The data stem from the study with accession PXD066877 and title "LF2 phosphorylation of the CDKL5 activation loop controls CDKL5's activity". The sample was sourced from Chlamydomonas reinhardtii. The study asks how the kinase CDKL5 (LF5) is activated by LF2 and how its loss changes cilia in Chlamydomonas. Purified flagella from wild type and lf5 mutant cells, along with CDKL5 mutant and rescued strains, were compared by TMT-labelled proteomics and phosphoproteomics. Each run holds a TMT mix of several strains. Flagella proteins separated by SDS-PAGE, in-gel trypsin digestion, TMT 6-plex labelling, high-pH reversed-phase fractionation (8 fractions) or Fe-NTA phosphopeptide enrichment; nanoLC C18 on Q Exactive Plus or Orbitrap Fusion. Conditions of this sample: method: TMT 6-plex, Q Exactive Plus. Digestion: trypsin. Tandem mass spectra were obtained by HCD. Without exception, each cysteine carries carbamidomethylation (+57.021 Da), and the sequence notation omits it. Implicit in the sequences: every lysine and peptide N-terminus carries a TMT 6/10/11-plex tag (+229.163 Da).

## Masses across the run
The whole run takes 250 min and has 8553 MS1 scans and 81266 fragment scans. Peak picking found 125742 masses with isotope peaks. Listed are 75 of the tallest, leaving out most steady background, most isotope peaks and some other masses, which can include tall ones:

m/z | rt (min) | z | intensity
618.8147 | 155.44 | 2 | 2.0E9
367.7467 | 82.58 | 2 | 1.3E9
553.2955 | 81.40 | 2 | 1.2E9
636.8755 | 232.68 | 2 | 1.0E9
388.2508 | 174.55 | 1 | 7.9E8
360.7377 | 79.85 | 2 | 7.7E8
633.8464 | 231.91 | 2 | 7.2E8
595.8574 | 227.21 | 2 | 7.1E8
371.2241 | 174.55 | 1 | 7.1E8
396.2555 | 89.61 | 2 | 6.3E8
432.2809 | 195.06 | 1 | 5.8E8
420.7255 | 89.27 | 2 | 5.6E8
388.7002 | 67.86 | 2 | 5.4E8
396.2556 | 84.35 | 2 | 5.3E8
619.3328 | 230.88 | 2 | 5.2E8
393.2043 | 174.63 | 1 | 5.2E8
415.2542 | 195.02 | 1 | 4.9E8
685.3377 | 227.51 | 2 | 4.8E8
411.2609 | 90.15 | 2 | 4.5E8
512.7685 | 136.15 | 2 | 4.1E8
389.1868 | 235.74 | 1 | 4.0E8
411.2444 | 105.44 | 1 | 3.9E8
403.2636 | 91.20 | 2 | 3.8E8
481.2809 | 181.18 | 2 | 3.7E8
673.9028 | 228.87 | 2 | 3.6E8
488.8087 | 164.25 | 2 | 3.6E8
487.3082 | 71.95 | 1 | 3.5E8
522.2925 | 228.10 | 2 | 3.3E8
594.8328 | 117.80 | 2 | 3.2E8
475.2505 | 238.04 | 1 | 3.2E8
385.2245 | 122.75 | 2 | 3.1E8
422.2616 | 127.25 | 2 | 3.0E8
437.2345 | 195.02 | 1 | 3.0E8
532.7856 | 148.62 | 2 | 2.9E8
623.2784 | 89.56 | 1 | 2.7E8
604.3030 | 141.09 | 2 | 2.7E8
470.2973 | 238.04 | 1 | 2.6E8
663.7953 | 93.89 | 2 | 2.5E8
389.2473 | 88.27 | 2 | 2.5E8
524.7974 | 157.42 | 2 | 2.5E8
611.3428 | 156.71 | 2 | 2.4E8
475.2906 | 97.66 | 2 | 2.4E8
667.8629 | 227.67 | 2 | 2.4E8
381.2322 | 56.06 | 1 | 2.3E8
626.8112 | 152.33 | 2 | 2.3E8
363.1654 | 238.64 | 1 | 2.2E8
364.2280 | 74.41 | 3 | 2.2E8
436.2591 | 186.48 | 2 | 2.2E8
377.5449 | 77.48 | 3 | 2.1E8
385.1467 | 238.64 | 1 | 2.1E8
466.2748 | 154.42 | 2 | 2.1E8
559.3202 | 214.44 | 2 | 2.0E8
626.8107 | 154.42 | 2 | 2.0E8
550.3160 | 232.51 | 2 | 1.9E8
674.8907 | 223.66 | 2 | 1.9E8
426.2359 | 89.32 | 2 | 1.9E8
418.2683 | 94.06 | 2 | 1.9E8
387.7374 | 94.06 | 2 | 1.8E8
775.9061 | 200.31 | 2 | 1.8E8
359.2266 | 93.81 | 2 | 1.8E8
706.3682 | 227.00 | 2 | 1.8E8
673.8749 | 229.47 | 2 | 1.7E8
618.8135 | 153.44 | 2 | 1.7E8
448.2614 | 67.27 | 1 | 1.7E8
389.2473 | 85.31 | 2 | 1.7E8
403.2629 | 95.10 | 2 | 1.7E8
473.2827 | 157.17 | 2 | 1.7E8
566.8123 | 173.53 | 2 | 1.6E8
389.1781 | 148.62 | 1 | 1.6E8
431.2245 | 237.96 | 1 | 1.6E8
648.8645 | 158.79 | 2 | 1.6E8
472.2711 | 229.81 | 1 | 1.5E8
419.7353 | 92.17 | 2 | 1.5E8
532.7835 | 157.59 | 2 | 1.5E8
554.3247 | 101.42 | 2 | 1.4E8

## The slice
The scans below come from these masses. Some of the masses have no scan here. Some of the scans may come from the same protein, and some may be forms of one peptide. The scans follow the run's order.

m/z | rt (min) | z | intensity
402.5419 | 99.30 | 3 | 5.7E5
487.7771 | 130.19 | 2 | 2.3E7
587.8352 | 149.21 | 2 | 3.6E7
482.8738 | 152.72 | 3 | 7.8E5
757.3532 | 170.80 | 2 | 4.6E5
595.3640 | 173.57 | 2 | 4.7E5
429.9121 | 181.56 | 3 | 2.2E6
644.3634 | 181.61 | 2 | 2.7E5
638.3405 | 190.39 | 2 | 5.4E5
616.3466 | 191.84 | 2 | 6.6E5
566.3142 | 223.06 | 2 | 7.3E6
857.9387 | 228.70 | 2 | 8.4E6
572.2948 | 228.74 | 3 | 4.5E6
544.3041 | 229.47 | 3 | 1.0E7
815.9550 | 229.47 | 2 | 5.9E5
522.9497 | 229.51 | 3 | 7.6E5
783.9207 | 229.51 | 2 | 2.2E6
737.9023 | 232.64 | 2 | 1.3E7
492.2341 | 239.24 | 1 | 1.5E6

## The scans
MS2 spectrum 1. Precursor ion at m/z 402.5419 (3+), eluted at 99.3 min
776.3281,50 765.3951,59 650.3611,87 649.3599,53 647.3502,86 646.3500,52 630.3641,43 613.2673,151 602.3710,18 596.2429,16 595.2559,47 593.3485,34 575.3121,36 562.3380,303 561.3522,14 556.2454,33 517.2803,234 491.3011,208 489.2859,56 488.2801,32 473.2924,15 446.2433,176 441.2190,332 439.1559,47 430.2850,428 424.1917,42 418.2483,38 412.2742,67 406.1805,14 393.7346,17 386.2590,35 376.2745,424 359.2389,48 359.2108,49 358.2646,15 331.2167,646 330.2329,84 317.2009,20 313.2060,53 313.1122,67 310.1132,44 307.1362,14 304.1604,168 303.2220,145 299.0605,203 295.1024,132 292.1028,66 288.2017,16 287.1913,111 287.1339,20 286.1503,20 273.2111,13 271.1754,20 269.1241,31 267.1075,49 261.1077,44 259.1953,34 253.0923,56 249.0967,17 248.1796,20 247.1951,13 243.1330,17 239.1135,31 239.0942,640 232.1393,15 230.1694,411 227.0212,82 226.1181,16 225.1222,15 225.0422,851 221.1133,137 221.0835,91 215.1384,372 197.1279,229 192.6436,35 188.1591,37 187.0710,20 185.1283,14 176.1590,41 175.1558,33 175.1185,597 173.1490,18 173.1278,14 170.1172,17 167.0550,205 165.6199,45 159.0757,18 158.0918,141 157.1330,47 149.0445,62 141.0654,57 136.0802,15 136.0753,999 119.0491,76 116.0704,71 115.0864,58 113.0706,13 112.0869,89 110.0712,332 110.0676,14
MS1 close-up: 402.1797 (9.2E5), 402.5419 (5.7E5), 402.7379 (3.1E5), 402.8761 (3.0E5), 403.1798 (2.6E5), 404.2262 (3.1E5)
Matched peaks: imm Y at 136.0753, b1 at 331.2167, y1 at 175.1185, b2 at 430.2850, tag ion at 230.1694, y3 at 441.2190, imm H at 110.0712, y2 at 304.1604, y5 at 613.2673, a1 at 303.2220, y1-NH3 at 158.0918, y3++ at 221.1133, imm R-NH3 at 112.0869, b2-H2O at 412.2742, b5 at 765.3951, y6 at 776.3281, GDHE internal at 439.1559, y5-H2O at 595.2559, GDH internal at 310.1132, y3-NH3 at 424.1917, b3 at 593.3485, y4 at 556.2454, y2-H2O at 286.1503, y2-NH3 at 287.1339, y5-NH3 at 596.2429, y5++ at 307.1362
Proposed peptide: TVYGDHER (confidence 99%)

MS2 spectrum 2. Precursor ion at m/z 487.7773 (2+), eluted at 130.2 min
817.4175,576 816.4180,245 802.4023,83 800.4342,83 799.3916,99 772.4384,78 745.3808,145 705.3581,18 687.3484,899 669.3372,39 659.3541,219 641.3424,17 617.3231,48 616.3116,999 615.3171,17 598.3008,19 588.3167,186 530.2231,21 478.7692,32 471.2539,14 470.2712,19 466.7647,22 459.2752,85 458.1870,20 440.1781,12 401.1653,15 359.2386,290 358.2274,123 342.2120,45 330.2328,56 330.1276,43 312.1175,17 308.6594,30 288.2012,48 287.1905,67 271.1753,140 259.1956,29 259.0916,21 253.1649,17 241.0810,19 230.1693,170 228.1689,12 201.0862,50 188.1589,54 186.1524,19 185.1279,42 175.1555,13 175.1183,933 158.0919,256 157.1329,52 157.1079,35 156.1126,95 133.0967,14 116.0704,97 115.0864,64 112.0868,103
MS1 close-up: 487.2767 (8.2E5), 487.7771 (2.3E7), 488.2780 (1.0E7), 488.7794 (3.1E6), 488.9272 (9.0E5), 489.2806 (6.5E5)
Matched peaks: b4 at 616.3116, y1 at 175.1183, b5 at 687.3484, y3 at 359.2386, y1-NH3 at 158.0919, a5 at 659.3541, a4 at 588.3167, tag ion at 230.1693, y2-NH3 at 271.1753, b2 at 358.2274, imm R-NH3 at 112.0868, a3 at 459.2752, b6 at 800.4342, a6 at 772.4384, b1 at 287.1905, a2 at 330.2328, AL-CO internal at 157.1329, AE internal at 201.0862, y2 at 288.2012, y5 at 617.3231, y3-NH3 at 342.2120, AEE internal at 330.1276, AL internal at 185.1279, b5-H2O at 669.3372, y1-H2O at 157.1079, p-H2O++ at 478.7692, a1 at 259.1956, EE internal at 259.0916, y4-H2O at 470.2712, b4-H2O at 598.3008, EE-H2O internal at 241.0810, AEE-H2O internal at 312.1175, AEEA internal at 401.1653, y4-NH3 at 471.2539
Proposed peptide: GAEEALR (confidence 60%); else another sequence or form (confidence 40%)

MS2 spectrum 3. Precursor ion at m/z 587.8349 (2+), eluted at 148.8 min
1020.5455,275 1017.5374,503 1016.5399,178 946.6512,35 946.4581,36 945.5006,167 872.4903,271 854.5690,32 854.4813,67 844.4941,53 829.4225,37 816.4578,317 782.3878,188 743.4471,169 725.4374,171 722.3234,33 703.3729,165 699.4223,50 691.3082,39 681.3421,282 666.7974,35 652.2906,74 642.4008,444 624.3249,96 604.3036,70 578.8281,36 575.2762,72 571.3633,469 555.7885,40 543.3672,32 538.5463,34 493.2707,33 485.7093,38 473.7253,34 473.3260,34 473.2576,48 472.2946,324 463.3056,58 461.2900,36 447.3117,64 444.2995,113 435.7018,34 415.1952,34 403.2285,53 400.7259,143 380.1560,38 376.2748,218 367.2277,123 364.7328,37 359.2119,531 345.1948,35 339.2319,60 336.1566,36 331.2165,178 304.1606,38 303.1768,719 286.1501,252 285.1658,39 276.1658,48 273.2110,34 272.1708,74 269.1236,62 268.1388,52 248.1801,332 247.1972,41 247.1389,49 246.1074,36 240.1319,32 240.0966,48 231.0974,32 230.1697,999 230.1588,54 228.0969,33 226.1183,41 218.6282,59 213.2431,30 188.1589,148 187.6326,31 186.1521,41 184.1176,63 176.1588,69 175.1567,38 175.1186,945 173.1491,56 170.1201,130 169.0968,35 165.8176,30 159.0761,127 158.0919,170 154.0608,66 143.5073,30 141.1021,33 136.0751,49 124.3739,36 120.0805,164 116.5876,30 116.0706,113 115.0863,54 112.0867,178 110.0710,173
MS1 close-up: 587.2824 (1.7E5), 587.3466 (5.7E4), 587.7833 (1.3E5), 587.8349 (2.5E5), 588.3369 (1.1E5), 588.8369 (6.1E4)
Matched peaks: tag ion at 230.1697, y1 at 175.1186, y2 at 303.1768, b1 at 359.2119, b3 at 571.3633, b4 at 642.4008, b2 at 472.2946, y7 at 816.4578, b6 at 872.4903, y2-NH3 at 286.1501, a1 at 331.2165, imm R-NH3 at 112.0867, b5-H2O at 725.4374, y1-NH3 at 158.0919, b5 at 743.4471, y6 at 703.3729, a2 at 444.2995, y5 at 604.3036, b6-H2O at 854.4813, a6 at 844.4941, y2-H2O at 285.1658, p-H2O++ at 578.8281, y3-NH3 at 415.1952, TE internal at 231.0974, a3 at 543.3672
Proposed peptide: EIVATEQR (confidence 99%)

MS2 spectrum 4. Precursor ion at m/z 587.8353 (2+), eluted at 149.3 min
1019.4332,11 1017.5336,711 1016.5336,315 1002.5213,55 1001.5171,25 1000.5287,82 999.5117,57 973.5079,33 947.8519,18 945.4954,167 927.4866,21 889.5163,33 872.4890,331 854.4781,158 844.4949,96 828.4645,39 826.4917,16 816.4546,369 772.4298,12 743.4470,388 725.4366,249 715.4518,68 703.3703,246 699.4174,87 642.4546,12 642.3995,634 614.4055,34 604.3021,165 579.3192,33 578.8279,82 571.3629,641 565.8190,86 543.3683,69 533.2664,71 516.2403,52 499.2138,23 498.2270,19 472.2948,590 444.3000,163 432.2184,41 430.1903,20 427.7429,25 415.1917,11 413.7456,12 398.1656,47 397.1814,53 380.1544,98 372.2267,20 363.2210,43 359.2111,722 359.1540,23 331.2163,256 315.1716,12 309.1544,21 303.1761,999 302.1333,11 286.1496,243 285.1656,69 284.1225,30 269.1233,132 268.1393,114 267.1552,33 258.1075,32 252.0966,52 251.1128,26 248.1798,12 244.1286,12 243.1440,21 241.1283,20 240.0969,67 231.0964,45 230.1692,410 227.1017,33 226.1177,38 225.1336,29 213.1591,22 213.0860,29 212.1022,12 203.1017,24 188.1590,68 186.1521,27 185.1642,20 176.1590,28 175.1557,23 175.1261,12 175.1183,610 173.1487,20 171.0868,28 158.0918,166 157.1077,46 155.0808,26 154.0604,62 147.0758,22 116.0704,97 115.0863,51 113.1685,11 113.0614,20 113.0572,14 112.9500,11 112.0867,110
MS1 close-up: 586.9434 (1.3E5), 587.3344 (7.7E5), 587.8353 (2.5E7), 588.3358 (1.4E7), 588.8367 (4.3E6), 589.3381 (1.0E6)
Same precursor as scan 3. Shared peaks include scan 3's b4, b5, b6, y1, y2, y5, y6 and y7.
Matched peaks: y2 at 303.1761, b1 at 359.2111, b3 at 571.3629, b4 at 642.3995, y1 at 175.1183, b2 at 472.2948, tag ion at 230.1692, b5 at 743.4470, y7 at 816.4546, b6 at 872.4890, a1 at 331.2163, b5-H2O at 725.4366, y6 at 703.3703, y2-NH3 at 286.1496, y1-NH3 at 158.0918, y5 at 604.3021, a2 at 444.3000, b6-H2O at 854.4781, imm R-NH3 at 112.0867, a6 at 844.4949, p-H2O++ at 578.8279, y4 at 533.2664, y2-H2O at 285.1656, a3 at 543.3683, a5 at 715.4518, EQ-H2O internal at 240.0969, y4-NH3 at 516.2403, y1-H2O at 157.1077, TE internal at 231.0964, y3 at 432.2184, a4 at 614.4055, p-NH3++ at 579.3192, EQ internal at 258.1075, ATE-H2O internal at 284.1225, TE-H2O internal at 213.0860, TE-CO internal at 203.1017, TEQ internal at 359.1540, IV internal at 213.1591, ATEQ internal at 430.1903, IV-CO internal at 185.1642, y3-NH3 at 415.1917, ATE internal at 302.1333
Proposed peptide: EIVATEQR (confidence 99%)

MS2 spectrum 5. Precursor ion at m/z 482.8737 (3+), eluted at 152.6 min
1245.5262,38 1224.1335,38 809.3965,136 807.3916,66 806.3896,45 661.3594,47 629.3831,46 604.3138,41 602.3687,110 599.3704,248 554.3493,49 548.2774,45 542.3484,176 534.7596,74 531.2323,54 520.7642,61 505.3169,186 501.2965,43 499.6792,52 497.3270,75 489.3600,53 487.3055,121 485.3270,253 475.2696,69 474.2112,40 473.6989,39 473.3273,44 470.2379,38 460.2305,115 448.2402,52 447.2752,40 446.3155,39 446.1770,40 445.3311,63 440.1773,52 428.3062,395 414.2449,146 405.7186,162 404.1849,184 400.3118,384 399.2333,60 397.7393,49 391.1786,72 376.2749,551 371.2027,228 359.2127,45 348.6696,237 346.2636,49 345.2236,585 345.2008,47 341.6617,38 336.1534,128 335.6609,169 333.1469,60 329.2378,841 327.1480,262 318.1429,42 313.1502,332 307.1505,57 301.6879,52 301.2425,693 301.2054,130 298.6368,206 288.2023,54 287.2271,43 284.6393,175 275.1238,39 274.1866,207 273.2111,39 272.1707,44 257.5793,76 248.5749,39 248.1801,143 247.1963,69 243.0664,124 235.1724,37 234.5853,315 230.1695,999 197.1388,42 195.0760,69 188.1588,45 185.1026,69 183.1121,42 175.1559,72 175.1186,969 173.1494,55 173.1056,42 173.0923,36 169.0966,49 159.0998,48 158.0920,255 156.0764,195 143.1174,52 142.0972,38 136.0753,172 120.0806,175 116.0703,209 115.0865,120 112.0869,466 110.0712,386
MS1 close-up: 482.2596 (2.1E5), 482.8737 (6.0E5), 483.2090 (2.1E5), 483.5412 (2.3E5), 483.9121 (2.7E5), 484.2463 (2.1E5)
Matched peaks: none made
Proposed peptide: unassigned

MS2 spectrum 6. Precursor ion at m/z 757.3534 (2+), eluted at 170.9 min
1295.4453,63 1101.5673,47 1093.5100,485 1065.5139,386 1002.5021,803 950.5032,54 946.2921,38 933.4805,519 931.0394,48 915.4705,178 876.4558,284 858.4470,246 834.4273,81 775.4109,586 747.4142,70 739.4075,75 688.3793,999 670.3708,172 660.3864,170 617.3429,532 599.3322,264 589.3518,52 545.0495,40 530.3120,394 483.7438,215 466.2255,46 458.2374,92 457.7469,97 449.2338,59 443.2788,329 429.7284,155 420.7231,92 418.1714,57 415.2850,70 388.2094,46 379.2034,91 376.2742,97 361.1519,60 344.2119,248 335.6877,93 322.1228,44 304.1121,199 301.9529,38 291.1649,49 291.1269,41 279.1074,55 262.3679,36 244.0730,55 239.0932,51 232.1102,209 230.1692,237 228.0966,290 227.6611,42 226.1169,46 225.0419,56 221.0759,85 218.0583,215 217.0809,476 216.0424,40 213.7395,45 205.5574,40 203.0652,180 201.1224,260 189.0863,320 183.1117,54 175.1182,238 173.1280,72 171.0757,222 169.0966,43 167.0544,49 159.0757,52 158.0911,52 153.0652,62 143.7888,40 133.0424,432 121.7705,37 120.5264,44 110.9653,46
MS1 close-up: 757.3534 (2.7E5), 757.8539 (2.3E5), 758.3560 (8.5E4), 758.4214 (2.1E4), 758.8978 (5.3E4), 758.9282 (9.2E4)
Matched peaks: b5 at 688.3793, b6 at 775.4109, b4 at 617.3429, b8 at 933.4805, b9 at 1093.5100, TD internal at 217.0809, imm C(cam) at 133.0424, b3 at 530.3120, a9 at 1065.5139, b2 at 443.2788, ST internal at 189.0863, b7 at 876.4558, b4-H2O at 599.3322, VT internal at 201.1224, b1 at 344.2119, b7-H2O at 858.4470, tag ion at 230.1692, ST-H2O internal at 171.0757, GC internal at 218.0583, y3-H2O at 304.1121, y2-H2O at 203.0652, b8-H2O at 915.4705, b5-H2O at 670.3708, a5 at 660.3864, y2 at 221.0759, VT-CO internal at 173.1280, a2 at 415.2850, a6 at 747.4142, CVT internal at 361.1519, TGCV internal at 418.1714, VT-H2O internal at 183.1117, SA internal at 159.0757, a4 at 589.3518, y3 at 322.1228
Proposed peptide: NVSSASTGCVTDS (confidence 99%)

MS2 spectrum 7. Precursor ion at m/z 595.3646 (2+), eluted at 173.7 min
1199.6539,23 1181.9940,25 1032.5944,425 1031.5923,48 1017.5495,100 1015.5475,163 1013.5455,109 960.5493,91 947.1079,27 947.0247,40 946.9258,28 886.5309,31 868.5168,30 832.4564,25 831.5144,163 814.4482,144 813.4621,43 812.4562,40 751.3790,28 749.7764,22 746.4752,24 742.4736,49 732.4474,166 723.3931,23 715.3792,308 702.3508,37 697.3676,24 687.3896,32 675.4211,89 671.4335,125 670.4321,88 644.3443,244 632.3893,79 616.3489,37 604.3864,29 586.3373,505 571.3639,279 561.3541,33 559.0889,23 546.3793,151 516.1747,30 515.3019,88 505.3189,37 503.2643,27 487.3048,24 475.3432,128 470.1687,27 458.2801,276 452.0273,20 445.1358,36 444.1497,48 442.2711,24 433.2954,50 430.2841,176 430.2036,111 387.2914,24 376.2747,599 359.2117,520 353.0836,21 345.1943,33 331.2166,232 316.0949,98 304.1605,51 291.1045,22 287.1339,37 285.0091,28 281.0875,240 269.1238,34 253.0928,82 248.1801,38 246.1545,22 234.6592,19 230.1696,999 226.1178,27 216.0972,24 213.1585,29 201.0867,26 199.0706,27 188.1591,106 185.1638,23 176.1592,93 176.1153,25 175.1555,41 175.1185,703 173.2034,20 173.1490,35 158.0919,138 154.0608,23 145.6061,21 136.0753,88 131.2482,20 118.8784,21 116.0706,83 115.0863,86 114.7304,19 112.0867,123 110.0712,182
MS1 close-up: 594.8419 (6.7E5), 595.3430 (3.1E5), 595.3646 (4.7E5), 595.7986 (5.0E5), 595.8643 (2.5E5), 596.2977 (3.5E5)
Matched peaks: tag ion at 230.1696, y1 at 376.2747, b1 at 359.2117, b5 at 715.3792, b2 at 458.2801, b4 at 644.3443, a1 at 331.2166, a2 at 430.2841, y5 at 732.4474, y6 at 831.5144, y3 at 546.3793, b6 at 814.4482, y2 at 475.3432, y4 at 675.4211, b3 at 515.3019, a4 at 616.3489, a5 at 687.3896, b5-H2O at 697.3676, a3 at 487.3048
Proposed peptide: EVGEAVK (confidence 99%)

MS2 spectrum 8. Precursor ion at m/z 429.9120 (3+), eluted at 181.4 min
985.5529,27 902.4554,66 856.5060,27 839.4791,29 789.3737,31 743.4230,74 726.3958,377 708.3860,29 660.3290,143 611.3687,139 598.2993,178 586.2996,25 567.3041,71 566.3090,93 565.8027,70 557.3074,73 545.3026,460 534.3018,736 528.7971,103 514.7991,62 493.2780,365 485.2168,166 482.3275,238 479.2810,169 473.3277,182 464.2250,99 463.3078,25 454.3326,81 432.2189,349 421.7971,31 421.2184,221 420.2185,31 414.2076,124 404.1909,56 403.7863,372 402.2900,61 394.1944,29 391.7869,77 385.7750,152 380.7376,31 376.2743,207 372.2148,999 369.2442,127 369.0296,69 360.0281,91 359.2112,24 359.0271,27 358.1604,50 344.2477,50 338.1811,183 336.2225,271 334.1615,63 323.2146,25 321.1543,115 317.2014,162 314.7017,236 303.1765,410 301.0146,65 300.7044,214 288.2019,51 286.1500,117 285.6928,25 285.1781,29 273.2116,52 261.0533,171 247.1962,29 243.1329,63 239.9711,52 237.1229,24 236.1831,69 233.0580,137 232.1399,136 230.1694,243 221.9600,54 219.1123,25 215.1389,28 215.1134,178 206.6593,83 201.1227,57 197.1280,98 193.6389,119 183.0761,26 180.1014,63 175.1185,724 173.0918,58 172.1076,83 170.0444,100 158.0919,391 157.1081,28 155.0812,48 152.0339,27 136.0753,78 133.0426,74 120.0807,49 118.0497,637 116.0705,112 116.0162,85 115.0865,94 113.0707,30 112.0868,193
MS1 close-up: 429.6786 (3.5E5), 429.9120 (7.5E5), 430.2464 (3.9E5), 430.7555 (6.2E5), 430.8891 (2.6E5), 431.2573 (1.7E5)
Matched peaks: b4++ at 372.2148, y1 at 175.1185, y5 at 545.3026, y3 at 303.1765, y1-NH3 at 158.0919, b4-NH3 at 726.3958, b6++ at 493.2780, y4 at 432.2189, tag ion at 230.1694, b2-NH3 at 482.3275, b3++ at 314.7017, imm R-NH3 at 112.0868, y2-NH3 at 215.1134, y6 at 660.3290, b3-NH3 at 611.3687, y2 at 232.1399, y4-H2O at 414.2076, b1++ at 193.6389, y3-NH3 at 286.1500, b7++ at 528.7971, b4 at 743.4230, b8++ at 557.3074, y8 at 902.4554, LE internal at 243.1329, LED internal at 358.1604, y7 at 789.3737, b5-NH3 at 839.4791, y1-H2O at 157.1081, LE-CO internal at 215.1389, b5 at 856.5060, b6 at 985.5529
Proposed peptide: RLEDLEAGR (confidence 99%)

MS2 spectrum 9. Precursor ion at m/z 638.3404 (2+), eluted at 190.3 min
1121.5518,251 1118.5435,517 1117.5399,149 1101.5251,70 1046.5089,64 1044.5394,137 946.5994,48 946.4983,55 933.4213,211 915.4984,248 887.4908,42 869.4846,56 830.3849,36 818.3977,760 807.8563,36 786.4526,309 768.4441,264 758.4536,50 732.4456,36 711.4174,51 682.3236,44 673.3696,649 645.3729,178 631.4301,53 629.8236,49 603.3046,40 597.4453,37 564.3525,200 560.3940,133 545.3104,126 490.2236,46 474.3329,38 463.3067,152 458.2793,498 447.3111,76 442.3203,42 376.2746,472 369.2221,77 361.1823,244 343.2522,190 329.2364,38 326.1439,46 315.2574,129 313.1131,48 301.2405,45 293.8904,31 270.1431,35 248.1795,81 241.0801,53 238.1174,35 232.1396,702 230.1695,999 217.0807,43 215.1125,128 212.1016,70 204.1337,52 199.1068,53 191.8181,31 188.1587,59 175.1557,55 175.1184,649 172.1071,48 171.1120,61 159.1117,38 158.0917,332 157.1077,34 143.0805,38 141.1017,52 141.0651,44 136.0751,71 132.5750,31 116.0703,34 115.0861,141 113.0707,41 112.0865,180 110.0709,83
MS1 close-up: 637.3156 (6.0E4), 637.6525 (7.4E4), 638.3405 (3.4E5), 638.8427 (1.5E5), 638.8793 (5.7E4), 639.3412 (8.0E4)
Matched peaks: tag ion at 230.1695, y7 at 818.3977, y2 at 232.1396, b4 at 673.3696, y1 at 175.1184, b2 at 458.2793, y1-NH3 at 158.0917, b5 at 786.4526, b5-H2O at 768.4441, b6 at 915.4984, y3 at 361.1823, y8 at 933.4213, b1 at 343.2522, imm R-NH3 at 112.0865, a4 at 645.3729, b7 at 1044.5394, a1 at 315.2574, y2-NH3 at 215.1125, b3 at 545.3104, a5 at 758.4536, p-NH3++ at 629.8236, y4 at 490.2236, y5 at 603.3046, y1-H2O at 157.1077
Proposed peptide: LN(deam)SQIEEGR (confidence 99%)

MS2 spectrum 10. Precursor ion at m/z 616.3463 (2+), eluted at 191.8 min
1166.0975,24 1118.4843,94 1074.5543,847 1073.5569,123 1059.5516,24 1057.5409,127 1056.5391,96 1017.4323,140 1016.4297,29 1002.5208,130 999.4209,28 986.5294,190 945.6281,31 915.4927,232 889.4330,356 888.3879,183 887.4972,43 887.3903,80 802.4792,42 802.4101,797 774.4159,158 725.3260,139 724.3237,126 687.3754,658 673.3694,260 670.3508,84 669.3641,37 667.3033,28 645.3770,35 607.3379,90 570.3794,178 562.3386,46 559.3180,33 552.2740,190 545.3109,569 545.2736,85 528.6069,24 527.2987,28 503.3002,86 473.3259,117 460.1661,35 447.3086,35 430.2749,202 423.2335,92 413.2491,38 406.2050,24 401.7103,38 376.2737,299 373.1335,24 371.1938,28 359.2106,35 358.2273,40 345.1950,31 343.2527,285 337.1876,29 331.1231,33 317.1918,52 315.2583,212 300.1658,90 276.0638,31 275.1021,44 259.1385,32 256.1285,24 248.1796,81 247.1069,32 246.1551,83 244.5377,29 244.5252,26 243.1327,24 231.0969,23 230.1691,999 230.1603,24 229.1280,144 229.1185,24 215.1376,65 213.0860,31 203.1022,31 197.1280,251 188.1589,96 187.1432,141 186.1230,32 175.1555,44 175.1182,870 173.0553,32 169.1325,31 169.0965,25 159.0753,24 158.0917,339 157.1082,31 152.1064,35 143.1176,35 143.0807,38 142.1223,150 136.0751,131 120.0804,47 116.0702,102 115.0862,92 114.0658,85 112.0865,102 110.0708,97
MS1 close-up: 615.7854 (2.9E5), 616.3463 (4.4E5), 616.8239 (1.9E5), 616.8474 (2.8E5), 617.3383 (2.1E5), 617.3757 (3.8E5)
Matched peaks: tag ion at 230.1691, y1 at 175.1182, b5 at 802.4101, y6 at 687.3754, b3 at 545.3109, y8 at 889.4330, y1-NH3 at 158.0917, b1 at 343.2527, b4 at 673.3694, b6 at 915.4927, a1 at 315.2583, y4 at 430.2749, b7 at 986.5294, a5 at 774.4159, y2-NH3 at 229.1280, imm R-NH3 at 112.0865, AA-CO internal at 115.0862, p-H2O++ at 607.3379, y3-NH3 at 300.1658, y6-NH3 at 670.3508, y2 at 246.1551, EL-CO internal at 215.1376, y3 at 317.1918, a6 at 887.4972, y4-NH3 at 413.2491, AA internal at 143.0807, y6-H2O at 669.3641, SDQE internal at 460.1661, a4 at 645.3770, SDQ internal at 331.1231, y5 at 559.3180, y1-H2O at 157.1082, QEL internal at 371.1938, b3-H2O at 527.2987, DQE internal at 373.1335, EL internal at 243.1327
Proposed peptide: ISDQELAAR (confidence 99%)

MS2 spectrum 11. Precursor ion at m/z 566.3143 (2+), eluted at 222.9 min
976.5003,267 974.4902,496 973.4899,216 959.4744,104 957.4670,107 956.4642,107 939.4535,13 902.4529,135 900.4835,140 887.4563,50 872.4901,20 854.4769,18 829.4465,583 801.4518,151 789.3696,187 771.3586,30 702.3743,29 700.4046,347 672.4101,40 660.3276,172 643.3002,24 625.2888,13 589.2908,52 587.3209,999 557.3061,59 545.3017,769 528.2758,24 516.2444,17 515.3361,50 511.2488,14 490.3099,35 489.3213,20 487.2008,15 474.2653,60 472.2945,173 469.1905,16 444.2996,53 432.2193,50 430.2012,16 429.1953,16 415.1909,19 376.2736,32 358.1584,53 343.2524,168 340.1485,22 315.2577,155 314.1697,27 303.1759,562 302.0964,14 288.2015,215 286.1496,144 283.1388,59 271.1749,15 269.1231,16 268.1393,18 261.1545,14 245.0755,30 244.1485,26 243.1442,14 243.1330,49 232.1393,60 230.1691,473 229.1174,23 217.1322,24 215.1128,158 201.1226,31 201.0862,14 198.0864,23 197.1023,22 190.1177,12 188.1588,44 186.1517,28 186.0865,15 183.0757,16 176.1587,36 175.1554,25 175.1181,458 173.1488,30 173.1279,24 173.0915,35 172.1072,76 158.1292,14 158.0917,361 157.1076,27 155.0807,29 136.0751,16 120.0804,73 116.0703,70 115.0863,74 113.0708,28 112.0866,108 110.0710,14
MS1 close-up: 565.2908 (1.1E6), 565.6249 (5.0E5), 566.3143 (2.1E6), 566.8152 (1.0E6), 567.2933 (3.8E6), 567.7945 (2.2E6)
Against scan 8, this peptide measures about 156.10 Da lighter. Recurring here: scan 8's y1, y2, y3, y4, y5, y6 and y7. Shifted by that mass: scan 8's b4 to 587.3209 (b3 here), b5 to 700.4046 (b4 here), b6 to 829.4465 (b5 here).
Matched peaks: b3 at 587.3209, y5 at 545.3017, b5 at 829.4465, y3 at 303.1759, tag ion at 230.1691, y1 at 175.1181, y1-NH3 at 158.0917, b4 at 700.4046, y7 at 789.3696, b2 at 472.2945, y6 at 660.3276, b1 at 343.2524, y2-NH3 at 215.1128, a1 at 315.2577, a5 at 801.4518, y3-NH3 at 286.1496, b6 at 900.4835, imm R-NH3 at 112.0866, y2 at 232.1393, p-H2O++ at 557.3061, EDL internal at 358.1584, a2 at 444.2996, y4 at 432.2193, LE internal at 243.1330, a4 at 672.4101, EA-CO internal at 173.0915, DL-CO internal at 201.1226, y7-H2O at 771.3586, ED internal at 245.0755, LEA internal at 314.1697, y1-H2O at 157.1076, y5-NH3 at 528.2758, y6-NH3 at 643.3002, DL internal at 229.1174, EDL-H2O internal at 340.1485, a6 at 872.4901, y4-NH3 at 415.1909, EA-H2O internal at 183.0757, DLEA internal at 429.1953, EDLE internal at 487.2008, EA internal at 201.0862
Proposed peptide: LEDLEAGR (confidence 99%)

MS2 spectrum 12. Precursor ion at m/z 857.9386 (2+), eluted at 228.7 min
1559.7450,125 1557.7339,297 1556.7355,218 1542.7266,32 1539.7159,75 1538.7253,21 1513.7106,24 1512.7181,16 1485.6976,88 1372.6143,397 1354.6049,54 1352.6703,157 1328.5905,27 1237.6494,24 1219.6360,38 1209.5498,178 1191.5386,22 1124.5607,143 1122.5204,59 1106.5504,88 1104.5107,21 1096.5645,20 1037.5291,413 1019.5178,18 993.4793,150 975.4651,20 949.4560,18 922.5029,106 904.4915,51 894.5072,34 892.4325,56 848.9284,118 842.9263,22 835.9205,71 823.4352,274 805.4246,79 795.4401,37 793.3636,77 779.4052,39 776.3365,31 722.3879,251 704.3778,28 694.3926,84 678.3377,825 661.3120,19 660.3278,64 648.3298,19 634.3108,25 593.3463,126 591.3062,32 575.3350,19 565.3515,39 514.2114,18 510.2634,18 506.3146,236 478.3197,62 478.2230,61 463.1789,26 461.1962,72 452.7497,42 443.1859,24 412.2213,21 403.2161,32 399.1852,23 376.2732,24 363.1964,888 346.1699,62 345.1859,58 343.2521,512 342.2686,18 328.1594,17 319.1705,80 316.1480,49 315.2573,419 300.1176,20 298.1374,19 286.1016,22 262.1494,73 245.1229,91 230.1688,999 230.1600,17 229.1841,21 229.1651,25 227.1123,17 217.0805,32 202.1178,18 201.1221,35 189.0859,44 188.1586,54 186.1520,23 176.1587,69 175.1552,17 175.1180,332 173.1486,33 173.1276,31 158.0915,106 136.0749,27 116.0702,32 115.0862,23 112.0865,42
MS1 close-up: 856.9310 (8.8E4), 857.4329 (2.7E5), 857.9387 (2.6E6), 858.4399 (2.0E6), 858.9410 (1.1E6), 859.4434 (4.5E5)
Matched peaks: tag ion at 230.1688, y3 at 363.1964, y6 at 678.3377, b1 at 343.2521, a1 at 315.2573, b7 at 1037.5291, y12 at 1372.6143, y1 at 175.1180, b5 at 823.4352, b4 at 722.3879, b2 at 506.3146, y11 at 1209.5498, b10 at 1352.6703, y9 at 993.4793, b8 at 1124.5607, b3 at 593.3463, p-H2O++ at 848.9284, b6 at 922.5029, y1-NH3 at 158.0915, y2-NH3 at 245.1229, b8-H2O at 1106.5504, a4 at 694.3926, b5-H2O at 805.4246, y7 at 793.3636, y2 at 262.1494, y4-NH3 at 461.1962, y6-H2O at 660.3278, y3-NH3 at 346.1699, a2 at 478.3197, y4 at 478.2230, y10 at 1122.5204, y3-H2O at 345.1859, y8 at 892.4325, y12-H2O at 1354.6049, b6-H2O at 904.4915, TVD internal at 316.1480, TS internal at 189.0859, imm R-NH3 at 112.0865, a3 at 565.3515, b9-H2O at 1219.6360, a5 at 795.4401, TV internal at 201.1221, a6 at 894.5072, y5 at 591.3062, SE internal at 217.0805, y7-NH3 at 776.3365, TV-CO internal at 173.1276, b4-H2O at 704.3778, imm Y at 136.0749, b9 at 1237.6494, y11-H2O at 1191.5386, y10-H2O at 1104.5107, y9-H2O at 975.4651, a8 at 1096.5645, TVD-H2O internal at 298.1374, b3-H2O at 575.3350, y6-NH3 at 661.3120, b7-H2O at 1019.5178
Proposed peptide: IYSETVDSIDTSR (confidence 99%)

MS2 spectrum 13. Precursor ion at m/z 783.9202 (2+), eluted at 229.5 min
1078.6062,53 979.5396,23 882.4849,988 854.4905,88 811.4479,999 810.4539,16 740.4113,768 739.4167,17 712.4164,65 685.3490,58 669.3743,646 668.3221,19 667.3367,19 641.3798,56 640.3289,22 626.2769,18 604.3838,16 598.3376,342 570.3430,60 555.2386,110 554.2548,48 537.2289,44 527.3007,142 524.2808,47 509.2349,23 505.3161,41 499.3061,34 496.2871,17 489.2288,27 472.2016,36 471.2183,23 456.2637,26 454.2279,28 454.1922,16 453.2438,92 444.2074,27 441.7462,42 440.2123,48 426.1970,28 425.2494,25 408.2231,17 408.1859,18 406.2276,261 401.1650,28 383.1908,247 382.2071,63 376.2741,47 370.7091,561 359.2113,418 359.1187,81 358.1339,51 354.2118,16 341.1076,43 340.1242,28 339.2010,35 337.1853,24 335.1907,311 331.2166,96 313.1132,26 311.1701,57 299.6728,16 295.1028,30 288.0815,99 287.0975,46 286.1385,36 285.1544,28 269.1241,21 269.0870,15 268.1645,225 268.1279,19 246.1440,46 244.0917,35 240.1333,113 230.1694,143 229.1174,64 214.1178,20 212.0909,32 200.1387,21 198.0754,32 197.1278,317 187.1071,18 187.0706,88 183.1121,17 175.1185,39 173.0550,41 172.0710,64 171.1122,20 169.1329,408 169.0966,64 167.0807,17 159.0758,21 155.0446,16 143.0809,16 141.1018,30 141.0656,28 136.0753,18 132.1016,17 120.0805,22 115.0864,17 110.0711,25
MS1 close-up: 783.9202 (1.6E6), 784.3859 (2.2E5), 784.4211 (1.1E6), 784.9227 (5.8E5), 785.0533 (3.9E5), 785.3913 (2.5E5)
Matched peaks: b7 at 811.4479, b8 at 882.4849, b6 at 740.4113, b5 at 669.3743, b1 at 359.2113, PV-CO internal at 169.1329, b4 at 598.3376, PV internal at 197.1278, PVAD internal at 383.1908, APV internal at 268.1645, tag ion at 230.1694, b3 at 527.3007, PAA internal at 240.1333, a1 at 331.2166, PAAAAA internal at 453.2438, AD internal at 187.0706, a8 at 854.4905, a6 at 712.4164, GN internal at 172.0710, PA internal at 169.0966, y2-NH3 at 229.1174, PAAAA internal at 382.2071, a4 at 570.3430, y7 at 685.3490, PAAA internal at 311.1701, a5 at 641.3798, b10 at 1078.6062, ADGN internal at 358.1339, PVADGN internal at 554.2548, PVADG internal at 440.2123, y2 at 246.1440, DGN internal at 287.0975, DG internal at 173.0550, y3-NH3 at 286.1385, y5-NH3 at 472.2016, AAPV internal at 339.2010, ADG internal at 244.0917, a3 at 499.3061, PA-CO internal at 141.1018, y4-NH3 at 401.1650, y3-H2O at 285.1544, y5 at 489.2288, b2 at 456.2637, b9 at 979.5396, y5-H2O at 471.2183, AD-CO internal at 159.0758, VA internal at 171.1122, AAA internal at 214.1178, y7-H2O at 667.3367, y7-NH3 at 668.3221, AA-CO internal at 115.0864, y1 at 132.1016, AA internal at 143.0809
Proposed peptide: EPAAAAAAPVADGNL (confidence 99%)

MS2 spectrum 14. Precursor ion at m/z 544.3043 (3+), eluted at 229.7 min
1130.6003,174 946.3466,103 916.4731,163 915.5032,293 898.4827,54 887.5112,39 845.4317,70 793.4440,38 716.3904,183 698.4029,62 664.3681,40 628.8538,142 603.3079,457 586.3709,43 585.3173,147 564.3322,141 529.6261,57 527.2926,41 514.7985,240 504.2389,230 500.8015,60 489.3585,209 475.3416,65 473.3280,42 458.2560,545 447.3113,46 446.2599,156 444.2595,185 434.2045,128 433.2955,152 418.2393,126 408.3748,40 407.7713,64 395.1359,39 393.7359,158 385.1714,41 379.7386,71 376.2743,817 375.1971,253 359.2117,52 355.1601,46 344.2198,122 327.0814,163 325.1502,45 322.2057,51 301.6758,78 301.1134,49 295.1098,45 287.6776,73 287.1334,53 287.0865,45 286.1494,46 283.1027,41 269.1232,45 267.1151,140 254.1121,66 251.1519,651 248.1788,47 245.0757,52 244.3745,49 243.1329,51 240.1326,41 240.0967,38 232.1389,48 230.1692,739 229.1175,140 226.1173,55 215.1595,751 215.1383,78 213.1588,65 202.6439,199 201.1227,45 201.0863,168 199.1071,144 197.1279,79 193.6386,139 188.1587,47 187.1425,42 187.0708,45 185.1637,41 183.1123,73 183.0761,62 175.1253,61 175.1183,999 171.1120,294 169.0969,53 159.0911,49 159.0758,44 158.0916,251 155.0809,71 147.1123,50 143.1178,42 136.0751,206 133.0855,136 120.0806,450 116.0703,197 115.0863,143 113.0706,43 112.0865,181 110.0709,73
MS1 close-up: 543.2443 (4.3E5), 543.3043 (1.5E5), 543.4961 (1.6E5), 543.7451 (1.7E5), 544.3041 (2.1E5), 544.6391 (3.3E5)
Matched peaks: y1 at 175.1183, tag ion at 230.1692, b2++ at 251.1519, b6++ at 458.2560, y5 at 603.3079, b6 at 915.5032, y3 at 375.1971, y1-NH3 at 158.0916, b7++ at 514.7985, y4 at 504.2389, y6 at 716.3904, imm R-NH3 at 112.0865, y10 at 1130.6003, y8 at 916.4731, b5++ at 393.7359, b3-NH3 at 585.3173, b9++ at 628.8538, b8++ at 564.3322, b1++ at 193.6386, b3++ at 301.6758, y7 at 845.4317, b4-NH3 at 698.4029, b6-NH3 at 898.4827, y2-NH3 at 287.1334, y2-H2O at 286.1494, b10++ at 664.3681, a6 at 887.5112
Proposed peptide: RDTLAEIVEAER (confidence 99%)

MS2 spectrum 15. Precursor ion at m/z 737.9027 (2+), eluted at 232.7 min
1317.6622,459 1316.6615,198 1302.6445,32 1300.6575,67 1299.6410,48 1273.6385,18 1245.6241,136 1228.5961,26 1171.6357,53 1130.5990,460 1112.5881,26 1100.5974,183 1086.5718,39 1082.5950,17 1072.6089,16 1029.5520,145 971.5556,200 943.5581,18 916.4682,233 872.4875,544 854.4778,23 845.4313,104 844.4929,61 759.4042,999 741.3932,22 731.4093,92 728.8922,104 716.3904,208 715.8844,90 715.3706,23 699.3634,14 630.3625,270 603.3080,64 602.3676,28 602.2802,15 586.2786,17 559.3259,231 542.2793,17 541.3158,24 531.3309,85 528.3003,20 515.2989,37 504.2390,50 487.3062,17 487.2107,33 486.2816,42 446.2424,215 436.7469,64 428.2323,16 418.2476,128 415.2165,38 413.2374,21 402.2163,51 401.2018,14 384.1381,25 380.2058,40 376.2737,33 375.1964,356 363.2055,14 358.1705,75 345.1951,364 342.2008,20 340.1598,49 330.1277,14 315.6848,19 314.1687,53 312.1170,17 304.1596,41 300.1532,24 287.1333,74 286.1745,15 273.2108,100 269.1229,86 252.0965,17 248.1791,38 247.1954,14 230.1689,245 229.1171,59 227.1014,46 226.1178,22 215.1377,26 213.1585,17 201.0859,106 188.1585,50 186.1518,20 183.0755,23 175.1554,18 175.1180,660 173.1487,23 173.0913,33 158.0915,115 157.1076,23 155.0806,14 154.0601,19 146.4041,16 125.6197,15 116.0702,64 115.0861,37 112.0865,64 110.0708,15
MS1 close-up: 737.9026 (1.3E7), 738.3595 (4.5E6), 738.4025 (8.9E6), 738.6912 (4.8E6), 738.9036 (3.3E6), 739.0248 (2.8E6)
Compared with scan 14, this peptide measures about 156.10 Da lighter. Shared peaks include that scan's y1, y3, y4, y5, y6, y7, y8 and y10. Moved by the same mass: that scan's b6 to 759.4042 (b5 here).
Matched peaks: b5 at 759.4042, y1 at 175.1180, b6 at 872.4875, y10 at 1130.5990, b1 at 345.1951, y3 at 375.1964, b4 at 630.3625, tag ion at 230.1689, y8 at 916.4682, b3 at 559.3259, b2 at 446.2424, y6 at 716.3904, b7 at 971.5556, b8 at 1100.5974, y9 at 1029.5520, a2 at 418.2476, y1-NH3 at 158.0915, AE internal at 201.0859, p-H2O++ at 728.8922, y7 at 845.4313, a5 at 731.4093, a3 at 531.3309, y3-NH3 at 358.1705, y2-NH3 at 287.1333, imm R-NH3 at 112.0865, y5 at 603.3080, a6 at 844.4929, VE internal at 229.1171, LAE internal at 314.1687, b9 at 1171.6357, y4 at 504.2390, y2 at 304.1596, TLAE internal at 415.2165, y4-NH3 at 487.2107, AE-CO internal at 173.0913, a4 at 602.3676, TL internal at 215.1377, y10-H2O at 1112.5881, b3-H2O at 541.3158, VEA internal at 300.1532, b6-H2O at 854.4778, y1-H2O at 157.1076, AE-H2O internal at 183.0755, b5-H2O at 741.3932, AEIV internal at 413.2374, EIV internal at 342.2008, a7 at 943.5581, IV internal at 213.1585, b8-H2O at 1082.5950, y5-NH3 at 586.2786, EAE-H2O internal at 312.1170, b2-H2O at 428.2323, a8 at 1072.6089, TLA internal at 286.1745, EAE internal at 330.1277, y6-NH3 at 699.3634
Proposed peptide: DTLAEIVEAER (confidence 99%)

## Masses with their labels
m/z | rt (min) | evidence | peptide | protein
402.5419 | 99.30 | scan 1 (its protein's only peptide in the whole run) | TVYGDHER | acetate--CoA ligase (A8JCQ8) (rests on one peptide)
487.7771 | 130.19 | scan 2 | GAEEALR (uncertain) | FAP172, if the peptide is right
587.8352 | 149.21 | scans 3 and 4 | EIVATEQR | FAP172
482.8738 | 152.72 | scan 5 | unassigned | -
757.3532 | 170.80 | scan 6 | NVSSASTGCVTDS | dihydroxy-acid dehydratase (A8IX80)
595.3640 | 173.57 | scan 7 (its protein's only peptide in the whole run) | EVGEAVK | DFDF domain-containing protein (A0A2K3DHU8) (rests on one peptide)
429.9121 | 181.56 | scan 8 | RLEDLEAGR | FAP172
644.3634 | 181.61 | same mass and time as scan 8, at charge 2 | RLEDLEAGR | FAP172
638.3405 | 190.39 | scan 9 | LN(deam)SQIEEGR | FAP172
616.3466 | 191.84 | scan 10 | ISDQELAAR | dihydroxy-acid dehydratase (A8IX80)
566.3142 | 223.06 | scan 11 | LEDLEAGR | FAP172
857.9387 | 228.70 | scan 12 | IYSETVDSIDTSR | Thioredoxin reductase (A0A2K3DLM9)
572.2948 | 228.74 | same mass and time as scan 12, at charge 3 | IYSETVDSIDTSR | Thioredoxin reductase (A0A2K3DLM9)
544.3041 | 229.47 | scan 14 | RDTLAEIVEAER | FAP172
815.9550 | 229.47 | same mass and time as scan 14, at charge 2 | RDTLAEIVEAER | FAP172
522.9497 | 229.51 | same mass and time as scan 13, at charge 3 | EPAAAAAAPVADGNL | Thioredoxin reductase (A0A2K3DLM9)
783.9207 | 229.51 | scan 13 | EPAAAAAAPVADGNL | Thioredoxin reductase (A0A2K3DLM9)
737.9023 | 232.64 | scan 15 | DTLAEIVEAER | FAP172
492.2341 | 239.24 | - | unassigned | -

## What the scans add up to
- Scans 3, 4, 8, 9, 11, 14 and 15: 6 peptides of Flagellar-associated protein 172 (FAP172, A0A0A1GYE8). These scans cover residues 627-635, 639-650, 775-782 and 841-849 of its 904 residues. Scan 2 may belong here too.
- Scans 6 and 10: 2 peptides of dihydroxy-acid dehydratase (CHLRE_03g206600v5, A8IX80). These scans cover residues 562-570 and 592-604 of its 604 residues.
- Scans 12 and 13: 2 peptides of Thioredoxin reductase (CHLRE_07g355600v5, A0A2K3DLM9). These scans cover residues 85-97 and 332-346 of its 346 residues.